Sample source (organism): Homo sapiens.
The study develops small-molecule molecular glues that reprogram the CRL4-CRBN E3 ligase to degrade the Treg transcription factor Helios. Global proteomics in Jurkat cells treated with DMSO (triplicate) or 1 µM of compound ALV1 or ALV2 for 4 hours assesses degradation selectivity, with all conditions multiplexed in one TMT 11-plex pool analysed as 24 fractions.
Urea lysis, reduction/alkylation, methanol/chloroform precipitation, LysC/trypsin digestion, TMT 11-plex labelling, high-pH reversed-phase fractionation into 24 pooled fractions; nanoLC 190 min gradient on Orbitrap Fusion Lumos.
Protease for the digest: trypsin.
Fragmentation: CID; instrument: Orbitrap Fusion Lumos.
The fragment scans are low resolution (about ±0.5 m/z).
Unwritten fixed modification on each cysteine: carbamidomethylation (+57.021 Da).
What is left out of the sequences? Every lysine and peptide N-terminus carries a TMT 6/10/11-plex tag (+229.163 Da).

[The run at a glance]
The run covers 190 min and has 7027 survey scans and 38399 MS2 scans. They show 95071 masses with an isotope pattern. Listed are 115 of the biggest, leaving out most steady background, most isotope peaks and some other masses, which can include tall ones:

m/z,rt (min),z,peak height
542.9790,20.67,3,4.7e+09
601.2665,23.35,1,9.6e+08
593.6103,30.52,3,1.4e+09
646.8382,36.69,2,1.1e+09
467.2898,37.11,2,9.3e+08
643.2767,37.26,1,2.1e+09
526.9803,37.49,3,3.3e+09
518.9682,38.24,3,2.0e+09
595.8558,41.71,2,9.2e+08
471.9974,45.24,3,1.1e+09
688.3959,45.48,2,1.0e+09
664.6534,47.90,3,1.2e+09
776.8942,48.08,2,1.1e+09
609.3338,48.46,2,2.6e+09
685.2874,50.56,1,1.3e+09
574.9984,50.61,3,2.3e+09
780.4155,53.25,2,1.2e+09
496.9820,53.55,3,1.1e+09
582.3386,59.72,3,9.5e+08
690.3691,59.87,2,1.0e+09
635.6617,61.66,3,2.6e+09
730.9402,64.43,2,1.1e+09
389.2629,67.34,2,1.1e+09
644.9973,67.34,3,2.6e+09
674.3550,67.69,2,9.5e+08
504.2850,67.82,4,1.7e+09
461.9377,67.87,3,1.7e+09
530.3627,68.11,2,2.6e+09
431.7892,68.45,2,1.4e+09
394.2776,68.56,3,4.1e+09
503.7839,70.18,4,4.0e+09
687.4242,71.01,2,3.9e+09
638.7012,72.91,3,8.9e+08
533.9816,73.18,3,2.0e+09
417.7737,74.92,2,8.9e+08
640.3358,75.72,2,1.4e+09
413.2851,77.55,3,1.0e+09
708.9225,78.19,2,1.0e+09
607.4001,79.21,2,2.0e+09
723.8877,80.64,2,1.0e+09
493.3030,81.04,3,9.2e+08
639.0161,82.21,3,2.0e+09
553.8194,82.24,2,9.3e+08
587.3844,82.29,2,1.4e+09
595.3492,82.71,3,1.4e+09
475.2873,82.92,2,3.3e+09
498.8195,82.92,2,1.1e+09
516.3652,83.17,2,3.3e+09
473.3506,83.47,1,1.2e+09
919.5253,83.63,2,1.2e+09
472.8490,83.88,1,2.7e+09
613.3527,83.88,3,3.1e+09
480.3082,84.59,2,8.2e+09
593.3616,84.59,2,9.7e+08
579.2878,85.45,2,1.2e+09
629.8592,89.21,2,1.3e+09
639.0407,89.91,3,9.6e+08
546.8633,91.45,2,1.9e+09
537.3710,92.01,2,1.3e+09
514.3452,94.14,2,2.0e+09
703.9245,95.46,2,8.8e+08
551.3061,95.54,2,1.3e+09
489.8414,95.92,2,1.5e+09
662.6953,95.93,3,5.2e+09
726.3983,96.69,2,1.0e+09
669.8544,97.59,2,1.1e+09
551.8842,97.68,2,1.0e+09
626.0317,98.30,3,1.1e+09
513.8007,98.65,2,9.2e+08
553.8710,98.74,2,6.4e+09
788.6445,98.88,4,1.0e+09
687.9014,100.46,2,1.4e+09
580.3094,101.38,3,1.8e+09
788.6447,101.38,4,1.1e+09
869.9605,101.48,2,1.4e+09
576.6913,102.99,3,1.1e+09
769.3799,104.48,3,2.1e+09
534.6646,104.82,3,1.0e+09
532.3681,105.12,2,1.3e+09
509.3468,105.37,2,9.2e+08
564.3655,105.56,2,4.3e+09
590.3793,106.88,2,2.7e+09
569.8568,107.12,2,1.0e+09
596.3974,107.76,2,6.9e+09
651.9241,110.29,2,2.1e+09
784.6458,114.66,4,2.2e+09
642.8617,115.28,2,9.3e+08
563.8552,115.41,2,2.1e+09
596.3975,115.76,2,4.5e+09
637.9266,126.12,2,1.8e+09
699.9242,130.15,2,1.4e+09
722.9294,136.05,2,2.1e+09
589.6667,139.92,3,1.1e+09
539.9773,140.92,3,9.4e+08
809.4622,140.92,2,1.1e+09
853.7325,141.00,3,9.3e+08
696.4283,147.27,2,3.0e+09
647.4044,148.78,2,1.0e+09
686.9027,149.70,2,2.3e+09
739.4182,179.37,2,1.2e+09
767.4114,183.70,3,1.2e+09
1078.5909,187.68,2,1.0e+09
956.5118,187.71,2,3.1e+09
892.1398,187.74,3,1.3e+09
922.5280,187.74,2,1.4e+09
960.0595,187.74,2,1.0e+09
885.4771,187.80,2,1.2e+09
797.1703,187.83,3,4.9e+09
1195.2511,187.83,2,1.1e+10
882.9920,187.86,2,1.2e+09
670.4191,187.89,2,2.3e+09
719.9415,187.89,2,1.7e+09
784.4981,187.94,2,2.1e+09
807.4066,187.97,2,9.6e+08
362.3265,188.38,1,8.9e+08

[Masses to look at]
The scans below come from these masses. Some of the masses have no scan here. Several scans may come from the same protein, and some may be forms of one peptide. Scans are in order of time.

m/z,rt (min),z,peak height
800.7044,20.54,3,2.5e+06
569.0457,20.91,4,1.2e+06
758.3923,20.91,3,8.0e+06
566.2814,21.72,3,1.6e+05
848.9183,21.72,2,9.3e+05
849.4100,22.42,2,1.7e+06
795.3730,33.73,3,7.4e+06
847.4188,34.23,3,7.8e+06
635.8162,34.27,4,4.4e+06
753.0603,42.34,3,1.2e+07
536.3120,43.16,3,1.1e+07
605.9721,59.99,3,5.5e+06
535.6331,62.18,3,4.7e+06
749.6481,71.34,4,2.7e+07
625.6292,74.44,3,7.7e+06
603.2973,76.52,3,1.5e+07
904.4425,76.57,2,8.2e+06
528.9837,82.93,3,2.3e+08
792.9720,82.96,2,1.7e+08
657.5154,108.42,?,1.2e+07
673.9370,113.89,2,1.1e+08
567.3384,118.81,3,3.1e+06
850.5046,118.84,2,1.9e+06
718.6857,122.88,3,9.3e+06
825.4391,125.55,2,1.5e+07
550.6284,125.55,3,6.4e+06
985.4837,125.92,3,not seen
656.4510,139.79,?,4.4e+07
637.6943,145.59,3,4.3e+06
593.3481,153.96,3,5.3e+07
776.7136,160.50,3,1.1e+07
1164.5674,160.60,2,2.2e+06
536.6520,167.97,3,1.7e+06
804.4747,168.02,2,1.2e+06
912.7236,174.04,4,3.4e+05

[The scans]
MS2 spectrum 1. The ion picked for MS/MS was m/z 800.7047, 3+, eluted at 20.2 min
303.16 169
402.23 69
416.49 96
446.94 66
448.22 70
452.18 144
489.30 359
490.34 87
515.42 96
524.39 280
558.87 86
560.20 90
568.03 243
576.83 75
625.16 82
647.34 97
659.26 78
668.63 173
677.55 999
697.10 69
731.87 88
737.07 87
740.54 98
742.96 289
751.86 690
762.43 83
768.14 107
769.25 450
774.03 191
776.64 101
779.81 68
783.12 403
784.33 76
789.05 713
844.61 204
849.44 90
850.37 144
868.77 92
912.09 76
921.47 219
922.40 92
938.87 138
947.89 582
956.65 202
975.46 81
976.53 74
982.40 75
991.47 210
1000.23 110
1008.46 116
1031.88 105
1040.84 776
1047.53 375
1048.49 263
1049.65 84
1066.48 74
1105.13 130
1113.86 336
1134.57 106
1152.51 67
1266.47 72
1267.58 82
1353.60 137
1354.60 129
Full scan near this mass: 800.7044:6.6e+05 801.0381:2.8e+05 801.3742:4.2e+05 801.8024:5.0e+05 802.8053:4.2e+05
Candidate: MSPM(ox)GTASGSNSPTSDSASVQR
Reliability: 90%
Next best: M(ox)SPMGTASGSNSPTSDSASVQR - 5%
The peaks do not settle the modification site.
Protein: AN1-type zinc finger protein 5 (ZFAND5, O76080)
Ion assignments (best match): 303.16 (y2), 402.23 (y3), 448.22 (b2), 489.30 (y4), 490.34 (y4 isotope), 524.39 (y10++), 558.87 (y11-H2O++), 560.20 (y5), 568.03 (y11++), 576.83 (b10++), 647.34 (y6), 659.26 (y13-H2O++), 668.63 (y13++ or b12-H2O++), 677.55 (b12++), 697.10 (y14++), 740.54 (y15++), 762.43 (y7), 776.64 (b14++), 849.44 (y8), 850.37 (b6), 912.09 (b17-H2O++), 921.47 (b7), 922.40 (b7 isotope), 956.65 (b18++), 1000.23 (b19++), 1008.46 (b8), 1047.53 (y10), 1048.49 (y10 isotope), 1113.86 (b21++), 1134.57 (y11), 1152.51 (b10), 1266.47 (b11), 1353.60 (b12), 1354.60 (b12 isotope)

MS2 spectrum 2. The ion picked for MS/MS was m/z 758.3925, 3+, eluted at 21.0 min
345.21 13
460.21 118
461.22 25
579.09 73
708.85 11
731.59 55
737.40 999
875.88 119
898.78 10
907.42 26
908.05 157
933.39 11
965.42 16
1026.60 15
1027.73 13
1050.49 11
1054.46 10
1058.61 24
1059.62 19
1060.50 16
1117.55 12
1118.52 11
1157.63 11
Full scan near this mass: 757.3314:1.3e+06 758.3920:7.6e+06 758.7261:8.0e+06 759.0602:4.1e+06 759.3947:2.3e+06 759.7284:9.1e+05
Candidate: DDPVANM(ox)EPVQGENKR
Reliability: 90%
Protein: Dynein axonemal assembly factor 10 (DNAAF10, Q96MX6)
Ion assignments: 460.21 (b2), 461.22 (b2 isotope), 579.09 (y8++), 907.42 (y14++), 1117.55 (b8)

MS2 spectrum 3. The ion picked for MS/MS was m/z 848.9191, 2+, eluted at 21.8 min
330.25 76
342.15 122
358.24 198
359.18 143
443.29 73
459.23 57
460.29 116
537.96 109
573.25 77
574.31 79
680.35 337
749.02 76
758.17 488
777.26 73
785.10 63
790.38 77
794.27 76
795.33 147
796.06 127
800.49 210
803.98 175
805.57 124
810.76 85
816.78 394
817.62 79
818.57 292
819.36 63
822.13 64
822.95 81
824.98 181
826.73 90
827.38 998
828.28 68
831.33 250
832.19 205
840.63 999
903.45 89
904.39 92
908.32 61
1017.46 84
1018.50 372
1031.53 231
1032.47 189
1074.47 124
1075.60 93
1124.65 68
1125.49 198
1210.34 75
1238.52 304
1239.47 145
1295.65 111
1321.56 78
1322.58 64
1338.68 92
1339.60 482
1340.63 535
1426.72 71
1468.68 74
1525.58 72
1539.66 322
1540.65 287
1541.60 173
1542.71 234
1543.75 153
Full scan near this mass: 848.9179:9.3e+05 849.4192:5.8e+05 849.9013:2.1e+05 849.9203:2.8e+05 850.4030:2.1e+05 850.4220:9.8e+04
Candidate: QTNGCLNGYTPSR
Reliability: 99%
Protein: Uridine-cytidine kinase 2 (UCK2, Q9BZX2)
Ion assignments: 330.25 (a1), 342.15 (y3-NH3), 358.24 (b1), 443.29 (y4-NH3), 459.23 (b2), 460.29 (y4), 573.25 (b3), 680.35 (y6), 777.26 (y7-NH3), 790.38 (b5), 794.27 (y7), 903.45 (b6), 1017.46 (b7), 1074.47 (b8), 1075.60 (b8 isotope), 1124.65 (y10), 1238.52 (y11), 1239.47 (y11 isotope), 1338.68 (b10), 1339.60 (y12)

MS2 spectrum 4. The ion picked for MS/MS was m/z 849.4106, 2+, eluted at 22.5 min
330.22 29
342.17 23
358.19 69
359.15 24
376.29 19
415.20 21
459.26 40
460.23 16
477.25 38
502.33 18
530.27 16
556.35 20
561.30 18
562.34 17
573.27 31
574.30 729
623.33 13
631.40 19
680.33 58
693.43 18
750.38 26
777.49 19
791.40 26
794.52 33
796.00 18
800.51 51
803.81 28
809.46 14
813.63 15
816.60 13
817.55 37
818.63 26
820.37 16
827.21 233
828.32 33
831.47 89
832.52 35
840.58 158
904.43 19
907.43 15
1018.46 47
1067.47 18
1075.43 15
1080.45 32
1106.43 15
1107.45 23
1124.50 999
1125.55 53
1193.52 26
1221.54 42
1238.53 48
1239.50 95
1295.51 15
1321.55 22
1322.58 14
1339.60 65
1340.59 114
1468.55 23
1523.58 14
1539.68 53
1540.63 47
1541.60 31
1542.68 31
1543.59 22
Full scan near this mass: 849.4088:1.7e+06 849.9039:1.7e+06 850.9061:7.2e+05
Against scan 3, this peptide measures about 0.98 Da heavier. Recurring here: that scan's b1, b2, y6 and y10.
Candidate: QTN(deam)GCLNGYTPSR
Reliability: 99%
Protein: Uridine-cytidine kinase 2 (UCK2, Q9BZX2)
Ion assignments: 330.22 (a1), 342.17 (y3-NH3), 358.19 (b1), 359.15 (y3), 459.26 (b2), 556.35 (b3-H2O), 574.30 (b3), 623.33 (y5), 680.33 (y6), 791.40 (b5), 840.58 (prec-H2O++), 904.43 (b6), 1018.46 (b7), 1107.45 (y10-NH3), 1124.50 (y10), 1125.55 (y10 isotope), 1238.53 (b9), 1239.50 (y11), 1321.55 (b10-H2O), 1339.60 (b10), 1340.59 (y12)

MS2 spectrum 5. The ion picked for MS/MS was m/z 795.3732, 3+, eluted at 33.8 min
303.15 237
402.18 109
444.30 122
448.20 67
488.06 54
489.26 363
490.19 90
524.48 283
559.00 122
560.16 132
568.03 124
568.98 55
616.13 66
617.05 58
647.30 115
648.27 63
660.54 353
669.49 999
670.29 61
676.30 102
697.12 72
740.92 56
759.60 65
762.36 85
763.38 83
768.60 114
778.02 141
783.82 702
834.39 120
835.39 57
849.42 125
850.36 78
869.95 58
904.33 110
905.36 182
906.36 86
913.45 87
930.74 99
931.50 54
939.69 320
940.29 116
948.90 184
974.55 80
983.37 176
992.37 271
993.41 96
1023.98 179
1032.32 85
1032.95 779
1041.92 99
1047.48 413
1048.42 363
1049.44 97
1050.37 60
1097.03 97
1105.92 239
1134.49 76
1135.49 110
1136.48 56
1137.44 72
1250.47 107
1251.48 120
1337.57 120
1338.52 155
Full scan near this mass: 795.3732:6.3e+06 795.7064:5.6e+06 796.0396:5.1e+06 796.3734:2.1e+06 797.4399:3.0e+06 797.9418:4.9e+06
Relative to scan 1, this peptide measures about 15.99 Da lighter. Recurring here: that scan's y6, y7, y8, y10, y10++, y11, y11++ and y14++. Shifted by that mass, divided by the ion's charge: that scan's b6 to 834.39, b7 to 905.36, b11 to 1250.47, b12 to 1337.57, b12++ to 669.49.
Candidate: MSPMGTASGSNSPTSDSASVQR
Reliability: 99%
Protein: AN1-type zinc finger protein 5 (ZFAND5, O76080)
Ion assignments: 303.15 (y2), 402.18 (y3), 448.20 (b2), 489.26 (y4), 490.19 (y4 isotope), 524.48 (y10++), 560.16 (y5), 568.03 (y11++), 647.30 (y6), 660.54 (b12-H2O++), 669.49 (b12++), 676.30 (b4), 697.12 (y14++), 762.36 (y7), 768.60 (b14++), 834.39 (b6), 835.39 (b6 isotope), 849.42 (y8), 850.36 (y8 isotope), 905.36 (b7), 906.36 (b7 isotope), 939.69 (b18-H2O++), 948.90 (b18++), 992.37 (b8 or b19++), 1041.92 (b20++), 1047.48 (y10), 1105.92 (b21++), 1134.49 (y11), 1250.47 (b11), 1337.57 (b12)

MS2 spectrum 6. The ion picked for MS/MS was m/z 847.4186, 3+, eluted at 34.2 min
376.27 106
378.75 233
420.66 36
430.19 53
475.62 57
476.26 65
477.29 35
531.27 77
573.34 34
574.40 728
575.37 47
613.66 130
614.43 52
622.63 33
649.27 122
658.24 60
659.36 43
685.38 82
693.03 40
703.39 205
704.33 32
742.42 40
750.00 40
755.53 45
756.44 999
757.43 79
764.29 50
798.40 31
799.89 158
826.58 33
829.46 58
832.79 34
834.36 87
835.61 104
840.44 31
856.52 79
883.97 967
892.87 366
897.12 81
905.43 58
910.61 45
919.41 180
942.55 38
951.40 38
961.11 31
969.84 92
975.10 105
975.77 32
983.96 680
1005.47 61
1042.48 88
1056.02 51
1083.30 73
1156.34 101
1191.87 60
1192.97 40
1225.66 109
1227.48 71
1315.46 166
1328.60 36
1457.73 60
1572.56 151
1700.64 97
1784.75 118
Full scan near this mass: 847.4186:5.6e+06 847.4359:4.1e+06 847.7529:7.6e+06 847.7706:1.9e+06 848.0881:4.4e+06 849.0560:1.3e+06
Candidate: AETPNNWNATEDQHEPTK
Reliability: 99%
Protein: Paraneoplastic antigen-like protein 8A (PNMA8A, Q86V59)
Ion assignments: 376.27 (y1), 420.66 (y5++), 430.19 (b2), 531.27 (b3), 574.40 (y3), 575.37 (y3 isotope), 685.38 (y4-H2O), 693.03 (y10++), 703.39 (y4), 704.33 (y4 isotope), 742.42 (b5), 750.00 (y11++), 834.36 (y12-NH3++ or y12-H2O++), 840.44 (y5), 856.52 (b6), 919.41 (b14++), 951.40 (y6-NH3), 975.10 (b15-H2O++), 983.96 (b15++), 1005.47 (y15++), 1042.48 (b7), 1056.02 (y16++), 1156.34 (b8), 1227.48 (b9), 1328.60 (b10), 1457.73 (b11), 1572.56 (b12), 1700.64 (b13)

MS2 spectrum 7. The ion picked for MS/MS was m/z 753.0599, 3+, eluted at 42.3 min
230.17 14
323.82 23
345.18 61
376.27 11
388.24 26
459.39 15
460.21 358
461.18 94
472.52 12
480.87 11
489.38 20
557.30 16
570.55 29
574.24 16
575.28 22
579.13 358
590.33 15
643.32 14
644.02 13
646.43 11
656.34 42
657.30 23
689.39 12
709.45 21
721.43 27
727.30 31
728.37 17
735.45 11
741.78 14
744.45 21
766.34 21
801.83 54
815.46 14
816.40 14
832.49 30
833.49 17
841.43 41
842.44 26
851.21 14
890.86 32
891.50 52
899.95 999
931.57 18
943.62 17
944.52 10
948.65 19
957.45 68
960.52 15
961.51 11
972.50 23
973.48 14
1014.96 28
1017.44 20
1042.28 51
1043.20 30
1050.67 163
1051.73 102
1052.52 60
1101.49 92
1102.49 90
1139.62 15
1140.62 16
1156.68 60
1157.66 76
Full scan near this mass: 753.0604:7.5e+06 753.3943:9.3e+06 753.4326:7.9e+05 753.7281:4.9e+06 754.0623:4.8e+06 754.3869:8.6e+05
Relative to scan 2, the neutral mass is about 16.00 Da lighter. The peaks in common include that scan's b2 and y8++. Moved by the same mass: scan 2's b8 to 1101.49.
Candidate: DDPVANMEPVQGENKR
Reliability: 99%
Protein: Dynein axonemal assembly factor 10 (DNAAF10, Q96MX6)
Ion assignments: 323.82 (y3++), 345.18 (b1), 388.24 (y4++), 460.21 (b2), 461.18 (b2 isotope), 579.13 (y8++), 656.34 (b4), 657.30 (b4 isotope), 727.30 (b5), 728.37 (b5 isotope), 832.49 (y5), 833.49 (y5 isotope), 841.43 (b6), 842.44 (b6 isotope), 899.95 (y14++), 957.45 (y15++), 972.50 (b7), 973.48 (b7 isotope), 1042.28 (b15++), 1101.49 (b8), 1156.68 (y8)

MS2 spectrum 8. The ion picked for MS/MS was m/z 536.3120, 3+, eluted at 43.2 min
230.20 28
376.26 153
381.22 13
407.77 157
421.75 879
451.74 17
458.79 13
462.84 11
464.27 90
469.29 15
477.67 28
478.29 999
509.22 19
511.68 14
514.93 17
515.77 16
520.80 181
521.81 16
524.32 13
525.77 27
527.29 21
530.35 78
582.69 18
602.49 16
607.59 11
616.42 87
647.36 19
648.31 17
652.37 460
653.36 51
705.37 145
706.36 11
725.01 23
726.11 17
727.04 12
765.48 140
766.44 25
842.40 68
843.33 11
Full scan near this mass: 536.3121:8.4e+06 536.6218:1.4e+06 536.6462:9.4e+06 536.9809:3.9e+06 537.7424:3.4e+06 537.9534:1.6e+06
Candidate: NDGQPTLYLK
Reliability: 80%
Protein: Cytosolic carboxypeptidase 3 (AGBL3, Q8NEM8), if the peptide is right
Ion assignments: 230.20 (b2++), 376.26 (y1), 421.75 (b6++), 478.29 (b7++), 530.35 (prec-H2O+++), 616.42 (b9++), 652.37 (y3), 653.36 (y3 isotope), 765.48 (y4), 766.44 (y4 isotope), 842.40 (b6), 843.33 (b6 isotope)

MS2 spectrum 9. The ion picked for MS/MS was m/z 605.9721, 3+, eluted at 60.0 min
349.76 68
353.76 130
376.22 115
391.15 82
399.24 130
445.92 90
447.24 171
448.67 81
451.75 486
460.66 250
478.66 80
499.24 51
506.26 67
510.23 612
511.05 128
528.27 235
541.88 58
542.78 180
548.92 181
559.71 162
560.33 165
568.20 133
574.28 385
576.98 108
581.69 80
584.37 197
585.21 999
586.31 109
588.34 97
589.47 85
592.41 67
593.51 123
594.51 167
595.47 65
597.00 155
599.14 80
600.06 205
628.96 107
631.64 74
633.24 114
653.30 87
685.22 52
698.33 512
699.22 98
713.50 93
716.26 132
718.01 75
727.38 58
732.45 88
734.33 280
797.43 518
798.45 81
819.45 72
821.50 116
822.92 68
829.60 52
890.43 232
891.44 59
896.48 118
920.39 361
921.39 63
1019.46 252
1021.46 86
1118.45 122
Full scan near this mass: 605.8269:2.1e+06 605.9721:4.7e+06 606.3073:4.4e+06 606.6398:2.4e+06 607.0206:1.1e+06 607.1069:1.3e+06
Candidate: DCGATWVVLGHSER
Reliability: 99%
Protein: Triosephosphate isomerase (TPI1, P60174)
Ion assignments: 349.76 (y6++), 391.15 (y3), 399.24 (y7++), 448.67 (y8++), 510.23 (b7++), 528.27 (y4), 541.88 (y9++), 559.71 (b8++), 568.20 (y5-NH3), 585.21 (y5), 586.31 (y5 isotope), 592.41 (y10++), 600.06 (prec-H2O+++), 633.24 (b4), 698.33 (y6), 699.22 (y6 isotope), 713.50 (b11++), 716.26 (b5-H2O), 727.38 (y13-H2O++), 734.33 (b5), 797.43 (y7), 798.45 (y7 isotope), 821.50 (b13++), 896.48 (y8), 920.39 (b6), 921.39 (b6 isotope), 1019.46 (b7), 1118.45 (b8)

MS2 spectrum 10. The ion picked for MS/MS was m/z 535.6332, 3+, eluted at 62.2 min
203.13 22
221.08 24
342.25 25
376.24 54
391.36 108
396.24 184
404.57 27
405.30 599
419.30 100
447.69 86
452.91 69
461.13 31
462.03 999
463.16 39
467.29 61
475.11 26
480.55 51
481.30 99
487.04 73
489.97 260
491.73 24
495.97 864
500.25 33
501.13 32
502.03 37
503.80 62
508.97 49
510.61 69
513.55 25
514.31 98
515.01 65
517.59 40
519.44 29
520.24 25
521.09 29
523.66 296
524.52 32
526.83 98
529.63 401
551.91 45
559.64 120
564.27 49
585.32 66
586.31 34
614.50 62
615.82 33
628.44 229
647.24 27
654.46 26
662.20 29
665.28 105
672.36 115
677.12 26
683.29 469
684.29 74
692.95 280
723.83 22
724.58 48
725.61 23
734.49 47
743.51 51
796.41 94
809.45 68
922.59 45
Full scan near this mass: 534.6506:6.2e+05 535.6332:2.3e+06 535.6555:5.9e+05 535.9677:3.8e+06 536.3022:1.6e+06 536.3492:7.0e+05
Candidate: ELISHLPVHETT
Reliability: 99%
Protein: Zinc finger protein 639 (ZNF639, Q9UID6)
Ion assignments: 221.08 (y2), 342.25 (y6++), 396.24 (b5-H2O++), 405.30 (b5++), 419.30 (b9+++), 462.03 (b6++), 467.29 (y8++), 495.97 (b11+++), 529.63 (prec-H2O+++), 559.64 (b8++), 585.32 (b3), 628.44 (b9++), 665.28 (y6-H2O), 672.36 (b4), 683.29 (y6), 684.29 (y6 isotope), 692.95 (b10++), 743.51 (b11++), 796.41 (y7), 809.45 (b5), 922.59 (b6)

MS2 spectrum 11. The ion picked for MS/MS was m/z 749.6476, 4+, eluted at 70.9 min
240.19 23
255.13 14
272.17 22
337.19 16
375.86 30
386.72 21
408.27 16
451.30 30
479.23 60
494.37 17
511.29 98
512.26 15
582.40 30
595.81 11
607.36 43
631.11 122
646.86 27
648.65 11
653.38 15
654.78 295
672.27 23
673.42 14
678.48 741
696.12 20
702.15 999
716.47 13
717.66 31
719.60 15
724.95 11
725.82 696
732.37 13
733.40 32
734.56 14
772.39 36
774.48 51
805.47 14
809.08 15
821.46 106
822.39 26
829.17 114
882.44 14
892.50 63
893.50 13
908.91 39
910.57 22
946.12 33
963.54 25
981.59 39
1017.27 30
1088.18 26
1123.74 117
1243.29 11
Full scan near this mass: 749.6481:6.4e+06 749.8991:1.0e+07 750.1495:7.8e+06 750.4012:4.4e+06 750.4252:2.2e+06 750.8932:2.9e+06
Candidate: FPAQVPSAHQPSASGGAAAAAAAPAAPAAPR
Reliability: 99%
Protein: E3 ubiquitin-protein ligase ZNRF2 (ZNRF2, Q8NHG8)
Ion assignments: 272.17 (y2), 375.86 (y8++), 386.72 (b5++), 511.29 (y5), 512.26 (y5 isotope), 582.40 (y6), 646.86 (b10++), 733.40 (y8-NH3), 734.56 (y8-NH3 isotope), 772.39 (b5), 774.48 (b13++), 821.46 (y9), 822.39 (y9 isotope), 892.50 (y10), 893.50 (y10 isotope), 910.57 (b17++), 946.12 (b18++), 963.54 (y11), 981.59 (b19++), 1017.27 (b20++), 1088.18 (b22++), 1123.74 (b23++)

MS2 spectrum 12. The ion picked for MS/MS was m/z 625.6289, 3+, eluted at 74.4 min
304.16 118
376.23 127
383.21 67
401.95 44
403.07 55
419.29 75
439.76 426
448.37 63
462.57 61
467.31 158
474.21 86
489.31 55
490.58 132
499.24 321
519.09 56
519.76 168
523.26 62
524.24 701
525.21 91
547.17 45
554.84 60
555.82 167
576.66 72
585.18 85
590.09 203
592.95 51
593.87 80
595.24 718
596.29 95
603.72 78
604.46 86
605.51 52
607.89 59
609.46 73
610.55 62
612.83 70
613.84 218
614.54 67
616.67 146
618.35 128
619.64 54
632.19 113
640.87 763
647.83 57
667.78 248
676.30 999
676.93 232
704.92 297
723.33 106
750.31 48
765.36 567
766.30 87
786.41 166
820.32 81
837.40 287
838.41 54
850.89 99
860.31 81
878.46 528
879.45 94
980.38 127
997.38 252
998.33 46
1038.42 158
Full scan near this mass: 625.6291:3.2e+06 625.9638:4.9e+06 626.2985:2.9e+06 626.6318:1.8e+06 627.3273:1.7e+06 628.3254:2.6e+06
Candidate: QMEFLCNQAGYER
Reliability: 99%
Protein: NGFI-A-binding protein 1 (NAB1, Q13506)
Ion assignments: 304.16 (y2), 419.29 (y7++), 439.76 (b5++), 467.31 (y3), 489.31 (b2), 499.24 (y8++), 519.76 (b6++), 524.24 (y4), 525.21 (y4 isotope), 555.82 (y9++), 595.24 (y5), 596.29 (y5 isotope), 618.35 (b3), 640.87 (b8++), 676.30 (b9++), 704.92 (b10++), 723.33 (y6), 750.31 (y12-H2O++), 765.36 (b4), 766.30 (b4 isotope), 786.41 (b11++), 820.32 (y7-NH3), 837.40 (y7), 838.41 (y7 isotope), 850.89 (b12++), 878.46 (b5), 879.45 (b5 isotope), 980.38 (y8-NH3), 997.38 (y8), 998.33 (y8 isotope), 1038.42 (b6)

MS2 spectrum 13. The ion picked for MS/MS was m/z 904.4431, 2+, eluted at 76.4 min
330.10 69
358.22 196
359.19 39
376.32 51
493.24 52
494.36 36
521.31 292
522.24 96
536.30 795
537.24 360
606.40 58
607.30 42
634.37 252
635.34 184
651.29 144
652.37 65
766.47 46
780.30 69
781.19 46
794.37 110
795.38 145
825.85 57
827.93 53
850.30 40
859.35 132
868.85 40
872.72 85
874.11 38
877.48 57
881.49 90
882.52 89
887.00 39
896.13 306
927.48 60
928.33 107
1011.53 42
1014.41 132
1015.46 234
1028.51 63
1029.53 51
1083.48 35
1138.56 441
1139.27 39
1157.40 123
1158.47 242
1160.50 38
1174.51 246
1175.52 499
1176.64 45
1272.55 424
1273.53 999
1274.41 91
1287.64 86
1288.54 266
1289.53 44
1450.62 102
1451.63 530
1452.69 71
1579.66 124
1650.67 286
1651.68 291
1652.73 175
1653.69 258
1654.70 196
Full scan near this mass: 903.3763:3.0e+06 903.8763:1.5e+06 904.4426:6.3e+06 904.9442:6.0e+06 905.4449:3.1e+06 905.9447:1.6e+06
Candidate: QYICSFEDCK
Reliability: 99%
Protein: Transcription factor IIIA (GTF3A, Q92664)
Ion assignments: 330.10 (a1), 358.22 (b1), 376.32 (y1), 493.24 (a2), 521.31 (b2), 522.24 (b2 isotope), 536.30 (y2), 537.24 (y2 isotope), 606.40 (a3), 634.37 (b3), 651.29 (y3), 652.37 (y3 isotope), 766.47 (a4), 780.30 (y4), 794.37 (b4), 881.49 (b5), 927.48 (y5), 1011.53 (b6-NH3), 1014.41 (y6), 1028.51 (b6), 1029.53 (b6 isotope), 1157.40 (b7 or y7-NH3), 1174.51 (y7), 1272.55 (b8), 1287.64 (y8), 1450.62 (y9)

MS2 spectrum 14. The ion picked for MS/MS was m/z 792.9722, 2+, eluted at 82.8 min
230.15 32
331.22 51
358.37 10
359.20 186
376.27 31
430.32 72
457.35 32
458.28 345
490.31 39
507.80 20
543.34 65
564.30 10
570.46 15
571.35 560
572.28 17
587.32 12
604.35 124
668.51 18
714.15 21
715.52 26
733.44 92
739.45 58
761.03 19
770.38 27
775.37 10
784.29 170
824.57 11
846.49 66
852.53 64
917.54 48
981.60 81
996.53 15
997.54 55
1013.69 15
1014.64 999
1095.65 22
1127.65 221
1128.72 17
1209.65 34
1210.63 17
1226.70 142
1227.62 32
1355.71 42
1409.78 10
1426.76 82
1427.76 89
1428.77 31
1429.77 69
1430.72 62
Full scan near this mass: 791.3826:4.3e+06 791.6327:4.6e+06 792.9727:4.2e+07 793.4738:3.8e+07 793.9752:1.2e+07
Candidate: EVLPALENNK
Reliability: 99%
Protein: Prefoldin subunit 2 (PFDN2, Q9UHV9)
Ion assignments: 331.22 (a1), 359.20 (b1), 376.27 (y1), 430.32 (a2), 458.28 (b2), 490.31 (y2), 507.80 (y7++), 543.34 (a3), 571.35 (b3), 572.28 (b3 isotope), 587.32 (y3-NH3), 604.35 (y3), 715.52 (y4-H2O), 733.44 (y4), 739.45 (b5), 784.29 (prec-H2O++), 846.49 (y5), 852.53 (b6), 917.54 (y6), 981.60 (b7), 996.53 (y7-H2O), 997.54 (y7-NH3), 1014.64 (y7), 1095.65 (b8), 1127.65 (y8), 1128.72 (y8 isotope), 1226.70 (y9), 1227.62 (y9 isotope)

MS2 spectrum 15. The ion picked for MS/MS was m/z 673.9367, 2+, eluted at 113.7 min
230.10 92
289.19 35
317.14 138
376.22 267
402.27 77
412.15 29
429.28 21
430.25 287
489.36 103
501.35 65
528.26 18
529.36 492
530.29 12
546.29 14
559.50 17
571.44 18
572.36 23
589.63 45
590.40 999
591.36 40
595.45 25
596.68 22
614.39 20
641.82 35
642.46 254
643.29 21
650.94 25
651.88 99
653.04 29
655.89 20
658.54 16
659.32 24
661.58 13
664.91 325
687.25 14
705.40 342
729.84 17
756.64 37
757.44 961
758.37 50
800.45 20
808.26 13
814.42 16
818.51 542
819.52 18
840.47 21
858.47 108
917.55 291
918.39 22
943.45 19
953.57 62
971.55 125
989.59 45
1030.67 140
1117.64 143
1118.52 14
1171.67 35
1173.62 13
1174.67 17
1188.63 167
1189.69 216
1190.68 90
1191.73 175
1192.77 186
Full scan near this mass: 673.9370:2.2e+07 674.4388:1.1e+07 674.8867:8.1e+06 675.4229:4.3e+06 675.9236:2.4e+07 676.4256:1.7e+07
Candidate: SLVIDTLK
Reliability: 99%
Protein: Prefoldin subunit 2 (PFDN2, Q9UHV9)
Ion assignments: 289.19 (a1), 317.14 (b1), 376.22 (y1), 402.27 (a2), 412.15 (b2-H2O), 430.25 (b2), 489.36 (y2), 501.35 (a3), 529.36 (b3), 530.29 (b3 isotope), 572.36 (y3-H2O), 590.40 (y3), 591.36 (y3 isotope), 642.46 (b4), 643.29 (b4 isotope), 664.91 (prec-H2O++), 705.40 (y4), 757.44 (b5), 758.37 (b5 isotope), 800.45 (y5-H2O), 818.51 (y5), 819.52 (y5 isotope), 840.47 (b6-H2O), 858.47 (b6), 917.55 (y6), 918.39 (y6 isotope), 953.57 (b7-H2O), 971.55 (b7), 1030.67 (y7)

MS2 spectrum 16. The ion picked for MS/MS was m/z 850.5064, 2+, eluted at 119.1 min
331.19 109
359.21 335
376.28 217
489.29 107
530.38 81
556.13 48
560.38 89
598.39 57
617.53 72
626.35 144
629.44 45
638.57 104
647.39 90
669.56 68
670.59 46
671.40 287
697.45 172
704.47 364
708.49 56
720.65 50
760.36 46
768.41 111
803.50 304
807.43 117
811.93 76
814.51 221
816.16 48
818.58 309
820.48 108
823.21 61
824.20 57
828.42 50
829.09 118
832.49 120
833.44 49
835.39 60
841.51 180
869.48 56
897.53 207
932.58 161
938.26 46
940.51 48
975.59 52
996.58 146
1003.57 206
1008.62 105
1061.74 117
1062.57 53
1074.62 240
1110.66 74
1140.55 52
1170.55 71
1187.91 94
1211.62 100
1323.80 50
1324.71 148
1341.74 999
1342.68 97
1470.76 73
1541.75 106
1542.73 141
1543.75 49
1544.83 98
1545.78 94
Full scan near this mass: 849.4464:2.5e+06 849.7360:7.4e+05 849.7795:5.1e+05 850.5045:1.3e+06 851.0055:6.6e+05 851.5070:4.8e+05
Candidate: EPGLAAEVGSALK
Reliability: 99%
Protein: Paraneoplastic antigen-like protein 8A (PNMA8A, Q86V59)
Ion assignments: 331.19 (a1), 359.21 (b1), 376.28 (y1), 489.29 (y2), 560.38 (y3), 598.39 (a4), 626.35 (b4), 629.44 (y4-H2O), 647.39 (y4), 671.40 (y12++), 697.45 (b5), 704.47 (y5), 768.41 (b6), 803.50 (y6), 841.51 (prec-H2O++), 869.48 (a7), 897.53 (b7), 932.58 (y7), 996.58 (b8), 1003.57 (y8), 1074.62 (y9), 1140.55 (b10), 1187.91 (y10), 1211.62 (b11), 1323.80 (y12-H2O), 1324.71 (b12), 1341.74 (y12), 1342.68 (y12 isotope)

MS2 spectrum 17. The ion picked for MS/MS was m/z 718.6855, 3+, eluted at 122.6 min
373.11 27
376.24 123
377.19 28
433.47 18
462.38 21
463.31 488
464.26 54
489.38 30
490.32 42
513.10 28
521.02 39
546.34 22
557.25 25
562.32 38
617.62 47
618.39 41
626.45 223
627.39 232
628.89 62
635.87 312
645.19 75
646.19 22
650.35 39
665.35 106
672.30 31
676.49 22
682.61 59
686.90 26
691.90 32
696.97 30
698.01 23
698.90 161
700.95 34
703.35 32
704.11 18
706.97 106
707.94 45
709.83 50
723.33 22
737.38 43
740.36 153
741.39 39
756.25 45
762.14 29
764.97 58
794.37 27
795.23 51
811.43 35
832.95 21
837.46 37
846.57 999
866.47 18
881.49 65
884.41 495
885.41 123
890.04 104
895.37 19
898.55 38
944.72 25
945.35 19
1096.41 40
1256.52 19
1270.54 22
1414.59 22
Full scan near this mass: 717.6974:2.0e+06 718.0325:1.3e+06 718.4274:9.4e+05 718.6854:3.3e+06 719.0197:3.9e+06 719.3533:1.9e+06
Candidate: FICSFPDCSANYSK
Reliability: 99%
Protein: Transcription factor IIIA (GTF3A, Q92664)
Ion assignments: 376.24 (y1), 462.38 (a2), 463.31 (y2), 464.26 (y2 isotope), 490.32 (b2), 626.45 (y3), 628.89 (b8++), 635.87 (y9++), 650.35 (b3), 672.30 (b9++), 698.90 (b10-H2O++), 723.33 (y4-NH3), 737.38 (b4), 740.36 (y4), 741.39 (y4 isotope), 764.97 (b11++), 794.37 (y5-NH3), 811.43 (y5), 832.95 (y12++), 846.57 (b12++), 866.47 (b5-H2O), 884.41 (b5), 885.41 (b5 isotope), 890.04 (b13++), 898.55 (y6), 1256.52 (b8), 1270.54 (y9), 1414.59 (b10)

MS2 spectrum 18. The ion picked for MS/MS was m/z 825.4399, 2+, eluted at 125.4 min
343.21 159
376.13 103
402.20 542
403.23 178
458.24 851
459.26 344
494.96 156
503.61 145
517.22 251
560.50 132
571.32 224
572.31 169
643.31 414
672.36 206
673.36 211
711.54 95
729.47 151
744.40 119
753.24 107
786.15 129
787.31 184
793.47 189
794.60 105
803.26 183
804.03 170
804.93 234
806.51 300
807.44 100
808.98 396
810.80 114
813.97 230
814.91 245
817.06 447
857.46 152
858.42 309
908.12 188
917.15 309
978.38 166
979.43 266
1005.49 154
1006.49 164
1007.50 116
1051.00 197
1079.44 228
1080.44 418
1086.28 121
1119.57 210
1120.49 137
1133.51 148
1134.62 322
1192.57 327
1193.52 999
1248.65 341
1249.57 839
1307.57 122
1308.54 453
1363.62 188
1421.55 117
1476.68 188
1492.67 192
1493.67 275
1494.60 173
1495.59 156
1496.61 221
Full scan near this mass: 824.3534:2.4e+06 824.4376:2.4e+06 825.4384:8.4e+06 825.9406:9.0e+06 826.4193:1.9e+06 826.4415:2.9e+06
Candidate: LDLTGGAFEDNLR
Reliability: 99%
Protein: Queuosine-tRNA galactosyltransferase (B3GNTL1, Q67FW5)
Ion assignments: 343.21 (b1), 402.20 (y3), 403.23 (y3 isotope), 458.24 (b2), 459.26 (b2 isotope), 517.22 (y4), 571.32 (b3), 672.36 (b4), 729.47 (b5), 793.47 (y6), 794.60 (y6 isotope), 857.46 (b7), 978.38 (y9), 1079.44 (y10), 1133.51 (b9), 1192.57 (y11), 1248.65 (b10), 1307.57 (y12)

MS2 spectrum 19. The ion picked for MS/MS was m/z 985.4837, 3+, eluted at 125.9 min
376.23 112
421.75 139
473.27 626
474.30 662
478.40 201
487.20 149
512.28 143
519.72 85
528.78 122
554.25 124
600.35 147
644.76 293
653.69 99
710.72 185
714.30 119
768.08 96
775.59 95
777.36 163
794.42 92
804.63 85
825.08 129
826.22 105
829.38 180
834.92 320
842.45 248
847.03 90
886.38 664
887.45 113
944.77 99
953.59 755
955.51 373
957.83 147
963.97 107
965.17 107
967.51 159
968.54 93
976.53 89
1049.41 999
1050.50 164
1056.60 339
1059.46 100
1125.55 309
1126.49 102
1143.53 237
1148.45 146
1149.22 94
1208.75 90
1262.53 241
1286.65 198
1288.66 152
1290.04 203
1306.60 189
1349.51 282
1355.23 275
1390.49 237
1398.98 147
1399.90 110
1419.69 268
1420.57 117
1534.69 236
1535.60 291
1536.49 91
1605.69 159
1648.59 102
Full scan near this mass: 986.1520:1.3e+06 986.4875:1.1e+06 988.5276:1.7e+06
Candidate: EQINQLTSYIDASNVYGSTEHEAR
Reliability: 99%
Protein: Peroxidasin homolog (PXDN, Q92626)
Ion assignments: 474.30 (y13+++), 478.40 (b6++), 487.20 (b2), 512.28 (y4), 600.35 (b3), 710.72 (y13++), 714.30 (b4), 794.42 (b12-H2O++), 825.08 (y15++), 829.38 (y7), 842.45 (b5), 847.03 (b13++), 886.38 (y8), 887.45 (y8 isotope), 953.59 (b15++), 955.51 (b6), 1049.41 (y9), 1050.50 (y9 isotope), 1056.60 (b7), 1125.55 (b8-H2O), 1126.49 (b8-H2O isotope), 1143.53 (b8), 1148.45 (y10), 1262.53 (y11), 1288.66 (b9-H2O), 1306.60 (b9), 1349.51 (y12), 1355.23 (b22++), 1390.49 (b23++), 1419.69 (b10), 1534.69 (b11), 1535.60 (y14), 1536.49 (y14 isotope), 1605.69 (b12), 1648.59 (y15)

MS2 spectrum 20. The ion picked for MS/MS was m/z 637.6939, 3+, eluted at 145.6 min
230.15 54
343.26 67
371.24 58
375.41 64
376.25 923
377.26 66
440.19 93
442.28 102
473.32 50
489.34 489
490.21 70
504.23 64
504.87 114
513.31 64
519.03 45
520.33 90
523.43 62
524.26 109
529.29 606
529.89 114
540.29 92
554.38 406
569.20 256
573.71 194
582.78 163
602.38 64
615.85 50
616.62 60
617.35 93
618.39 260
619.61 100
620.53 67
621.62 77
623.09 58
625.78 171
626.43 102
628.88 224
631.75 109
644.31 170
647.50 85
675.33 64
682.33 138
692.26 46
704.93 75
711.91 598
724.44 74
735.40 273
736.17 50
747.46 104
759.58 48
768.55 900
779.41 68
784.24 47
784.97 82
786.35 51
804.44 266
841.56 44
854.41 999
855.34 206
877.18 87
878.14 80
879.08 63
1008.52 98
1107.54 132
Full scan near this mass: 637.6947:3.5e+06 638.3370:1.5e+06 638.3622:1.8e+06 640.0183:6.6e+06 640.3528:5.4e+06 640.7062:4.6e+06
Candidate: PDAMPLPGVGEELK
Reliability: 99%
Protein: S-adenosylhomocysteine hydrolase-like protein 1 (AHCYL1, O43865)
Ion assignments: 376.25 (y1), 377.26 (y1 isotope), 442.28 (b2), 489.34 (y2), 490.21 (y2 isotope), 504.87 (b8++), 513.31 (b3), 520.33 (y8-H2O++), 529.29 (y8++), 554.38 (b9++), 573.71 (b10-H2O++), 582.78 (b10++), 618.39 (y3), 631.75 (prec-H2O+++), 644.31 (b4), 647.50 (b11++), 711.91 (b12++), 735.40 (y12++), 747.46 (y4), 759.58 (b13-H2O++), 768.55 (b13++), 786.35 (y5-H2O), 804.44 (y5), 854.41 (b6), 855.34 (b6 isotope), 1008.52 (b8), 1107.54 (b9)

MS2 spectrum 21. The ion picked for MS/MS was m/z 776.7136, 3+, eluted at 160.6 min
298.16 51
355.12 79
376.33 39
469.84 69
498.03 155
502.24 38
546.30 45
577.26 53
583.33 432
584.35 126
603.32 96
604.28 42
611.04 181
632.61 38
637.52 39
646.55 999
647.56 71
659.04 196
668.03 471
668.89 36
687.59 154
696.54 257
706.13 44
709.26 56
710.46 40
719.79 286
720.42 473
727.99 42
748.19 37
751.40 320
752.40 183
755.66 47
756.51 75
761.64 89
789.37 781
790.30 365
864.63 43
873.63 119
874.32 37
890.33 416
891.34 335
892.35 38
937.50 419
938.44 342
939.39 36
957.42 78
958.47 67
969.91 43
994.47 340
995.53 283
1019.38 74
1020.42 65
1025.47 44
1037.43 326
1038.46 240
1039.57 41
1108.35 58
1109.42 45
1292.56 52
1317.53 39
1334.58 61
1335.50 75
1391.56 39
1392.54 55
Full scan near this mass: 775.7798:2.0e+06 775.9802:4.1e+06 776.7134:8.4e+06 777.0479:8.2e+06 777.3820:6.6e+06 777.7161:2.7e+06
Candidate: GAGPAPAWGPEAFTPDWESR
Reliability: 99%
Protein: Proteasome subunit beta type-6 (PSMB6, P28072)
Ion assignments: 498.03 (b9++), 546.30 (b10++), 577.26 (y4), 583.33 (b5), 584.35 (b5 isotope), 611.04 (b11++), 646.55 (b12++), 659.04 (y11-H2O++), 668.03 (y11++), 687.59 (y12-H2O++ or y12-NH3++), 696.54 (y12++), 719.79 (b13++), 751.40 (b7), 752.40 (b7 isotope), 761.64 (b14-H2O++), 789.37 (y6), 790.30 (y6 isotope), 873.63 (y15++), 890.33 (y7), 937.50 (b8), 957.42 (y17++), 994.47 (b9), 1019.38 (y8-H2O), 1037.43 (y8), 1038.46 (y8 isotope), 1108.35 (y9), 1109.42 (y9 isotope), 1317.53 (y11-NH3), 1334.58 (y11), 1391.56 (y12)

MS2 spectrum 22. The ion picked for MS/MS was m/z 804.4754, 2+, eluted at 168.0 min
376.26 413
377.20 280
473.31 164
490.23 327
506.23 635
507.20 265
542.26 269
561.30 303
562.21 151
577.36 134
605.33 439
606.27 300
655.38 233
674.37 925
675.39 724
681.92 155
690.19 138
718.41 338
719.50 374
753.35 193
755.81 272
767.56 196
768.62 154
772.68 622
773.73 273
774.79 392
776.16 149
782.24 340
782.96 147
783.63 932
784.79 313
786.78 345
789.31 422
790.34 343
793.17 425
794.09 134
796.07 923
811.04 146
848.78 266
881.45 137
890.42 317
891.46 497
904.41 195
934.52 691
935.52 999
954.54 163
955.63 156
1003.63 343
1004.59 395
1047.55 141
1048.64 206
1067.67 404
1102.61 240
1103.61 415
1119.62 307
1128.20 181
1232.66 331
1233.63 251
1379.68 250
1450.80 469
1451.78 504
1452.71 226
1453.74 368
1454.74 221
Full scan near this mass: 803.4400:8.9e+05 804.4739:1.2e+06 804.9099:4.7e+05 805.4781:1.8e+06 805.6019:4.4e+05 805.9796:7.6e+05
Candidate: FEVLTDLANK
Reliability: 99%
Protein: Protein phosphatase 1L (PPM1L, Q5SGD2)
Ion assignments: 376.26 (y1), 377.20 (b1), 473.31 (y2-NH3), 490.23 (y2), 506.23 (b2), 507.20 (b2 isotope), 561.30 (y3), 562.21 (y3 isotope), 577.36 (a3), 605.33 (b3), 674.37 (y4), 718.41 (b4), 789.31 (y5), 890.42 (y6), 934.52 (b6), 1003.63 (y7), 1047.55 (b7), 1102.61 (y8), 1232.66 (b9), 1233.63 (b9 isotope)

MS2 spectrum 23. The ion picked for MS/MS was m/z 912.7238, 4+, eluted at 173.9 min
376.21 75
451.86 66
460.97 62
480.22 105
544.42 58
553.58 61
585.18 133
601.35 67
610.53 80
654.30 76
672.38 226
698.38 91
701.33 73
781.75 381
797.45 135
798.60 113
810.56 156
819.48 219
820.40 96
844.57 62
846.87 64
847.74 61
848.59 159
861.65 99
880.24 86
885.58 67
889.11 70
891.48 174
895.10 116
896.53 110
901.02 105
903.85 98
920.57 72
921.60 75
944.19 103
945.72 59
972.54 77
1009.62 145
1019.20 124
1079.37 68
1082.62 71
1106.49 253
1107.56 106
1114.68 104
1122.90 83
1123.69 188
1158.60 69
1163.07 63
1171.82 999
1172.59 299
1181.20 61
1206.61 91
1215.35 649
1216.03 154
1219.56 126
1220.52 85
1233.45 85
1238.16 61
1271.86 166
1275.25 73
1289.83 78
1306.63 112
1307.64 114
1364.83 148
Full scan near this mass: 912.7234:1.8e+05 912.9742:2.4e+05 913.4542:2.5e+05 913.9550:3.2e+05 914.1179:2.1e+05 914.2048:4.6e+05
Compared with scan 9, the neutral mass is about 1831.97 Da heavier. The peaks in common include scan 9's y5, y6, y7 and y8. Shifted by that mass, divided by the ion's charge: that scan's y8++ to 1364.83 (y23++ here).
Candidate: VTNGAFTGEISPGMIKDCGATWVVLGHSER
Reliability: 99%
Protein: Triosephosphate isomerase (TPI1, P60174)
Ion assignments: 544.42 (b3), 585.18 (y5), 601.35 (b4), 610.53 (b10++), 654.30 (b5-H2O), 672.38 (b5), 698.38 (y6), 781.75 (y19+++), 797.45 (y7), 810.56 (y20+++), 819.48 (b6), 820.40 (b6 isotope), 891.48 (y22+++), 896.53 (y8), 920.57 (b7), 972.54 (y15++), 1082.62 (y9), 1106.49 (b9), 1107.56 (b9 isotope), 1122.90 (y18++), 1171.82 (y19++), 1215.35 (y20++), 1219.56 (b10), 1220.52 (b10 isotope), 1233.45 (b20++), 1271.86 (y21++), 1306.63 (b11), 1307.64 (b11 isotope), 1364.83 (y23++)

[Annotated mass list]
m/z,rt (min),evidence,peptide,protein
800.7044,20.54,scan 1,MSPM(ox)GTASGSNSPTSDSASVQR (site uncertain),ZFAND5
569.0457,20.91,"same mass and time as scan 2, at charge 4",DDPVANM(ox)EPVQGENKR,DNAAF10
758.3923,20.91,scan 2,DDPVANM(ox)EPVQGENKR,DNAAF10
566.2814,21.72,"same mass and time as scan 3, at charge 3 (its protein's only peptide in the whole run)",QTNGCLNGYTPSR,UCK2 (rests on one peptide)
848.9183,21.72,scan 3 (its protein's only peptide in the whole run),QTNGCLNGYTPSR,UCK2 (rests on one peptide)
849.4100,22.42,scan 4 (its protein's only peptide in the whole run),QTN(deam)GCLNGYTPSR,UCK2 (rests on one peptide)
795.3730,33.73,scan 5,MSPMGTASGSNSPTSDSASVQR,ZFAND5
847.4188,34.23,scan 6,AETPNNWNATEDQHEPTK,PNMA8A
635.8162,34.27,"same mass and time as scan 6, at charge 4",AETPNNWNATEDQHEPTK,PNMA8A
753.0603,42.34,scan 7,DDPVANMEPVQGENKR,DNAAF10
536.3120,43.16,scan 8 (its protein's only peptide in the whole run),NDGQPTLYLK (uncertain),"AGBL3, if the peptide is right (rests on one peptide)"
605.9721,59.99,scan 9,DCGATWVVLGHSER,TPI1
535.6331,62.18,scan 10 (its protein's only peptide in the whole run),ELISHLPVHETT,ZNF639 (rests on one peptide)
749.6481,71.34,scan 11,FPAQVPSAHQPSASGGAAAAAAAPAAPAAPR,ZNRF2
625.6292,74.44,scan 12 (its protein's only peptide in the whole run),QMEFLCNQAGYER,NAB1 (rests on one peptide)
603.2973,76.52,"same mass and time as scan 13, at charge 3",QYICSFEDCK,GTF3A
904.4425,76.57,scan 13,QYICSFEDCK,GTF3A
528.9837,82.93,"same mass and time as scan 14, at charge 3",EVLPALENNK,PFDN2
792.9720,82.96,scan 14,EVLPALENNK,PFDN2
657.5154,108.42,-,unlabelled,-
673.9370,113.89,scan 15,SLVIDTLK,PFDN2
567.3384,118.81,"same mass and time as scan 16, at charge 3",EPGLAAEVGSALK,PNMA8A
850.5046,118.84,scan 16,EPGLAAEVGSALK,PNMA8A
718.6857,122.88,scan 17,FICSFPDCSANYSK,GTF3A
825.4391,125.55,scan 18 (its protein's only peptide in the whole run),LDLTGGAFEDNLR,B3GNTL1 (rests on one peptide)
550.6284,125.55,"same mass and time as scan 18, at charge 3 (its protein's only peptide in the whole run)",LDLTGGAFEDNLR,B3GNTL1 (rests on one peptide)
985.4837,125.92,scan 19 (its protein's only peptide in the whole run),EQINQLTSYIDASNVYGSTEHEAR,PXDN (rests on one peptide)
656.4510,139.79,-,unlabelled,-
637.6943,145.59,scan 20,PDAMPLPGVGEELK,AHCYL1
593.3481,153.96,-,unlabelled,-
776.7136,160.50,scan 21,GAGPAPAWGPEAFTPDWESR,PSMB6
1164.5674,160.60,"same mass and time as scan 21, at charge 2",GAGPAPAWGPEAFTPDWESR,PSMB6
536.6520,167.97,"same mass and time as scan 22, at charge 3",FEVLTDLANK,PPM1L
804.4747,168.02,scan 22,FEVLTDLANK,PPM1L
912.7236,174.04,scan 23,VTNGAFTGEISPGMIKDCGATWVVLGHSER,TPI1

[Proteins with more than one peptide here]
- Scans 6 and 16: 2 peptides of Paraneoplastic antigen-like protein 8A (PNMA8A, Q86V59). These scans cover residues 199-229 of its 439 residues.
- Scans 9 and 23: 2 peptides of Triosephosphate isomerase (TPI1, P60174). These scans cover residues 70-99 of its 249 residues.
- Scans 13 and 17: 2 peptides of Transcription factor IIIA (GTF3A, Q92664). These scans cover residues 40-53 and 131-140 of its 365 residues.
- Scans 14 and 15: 2 peptides of Prefoldin subunit 2 (PFDN2, Q9UHV9). These scans cover residues 55-62 and 85-94 of its 154 residues.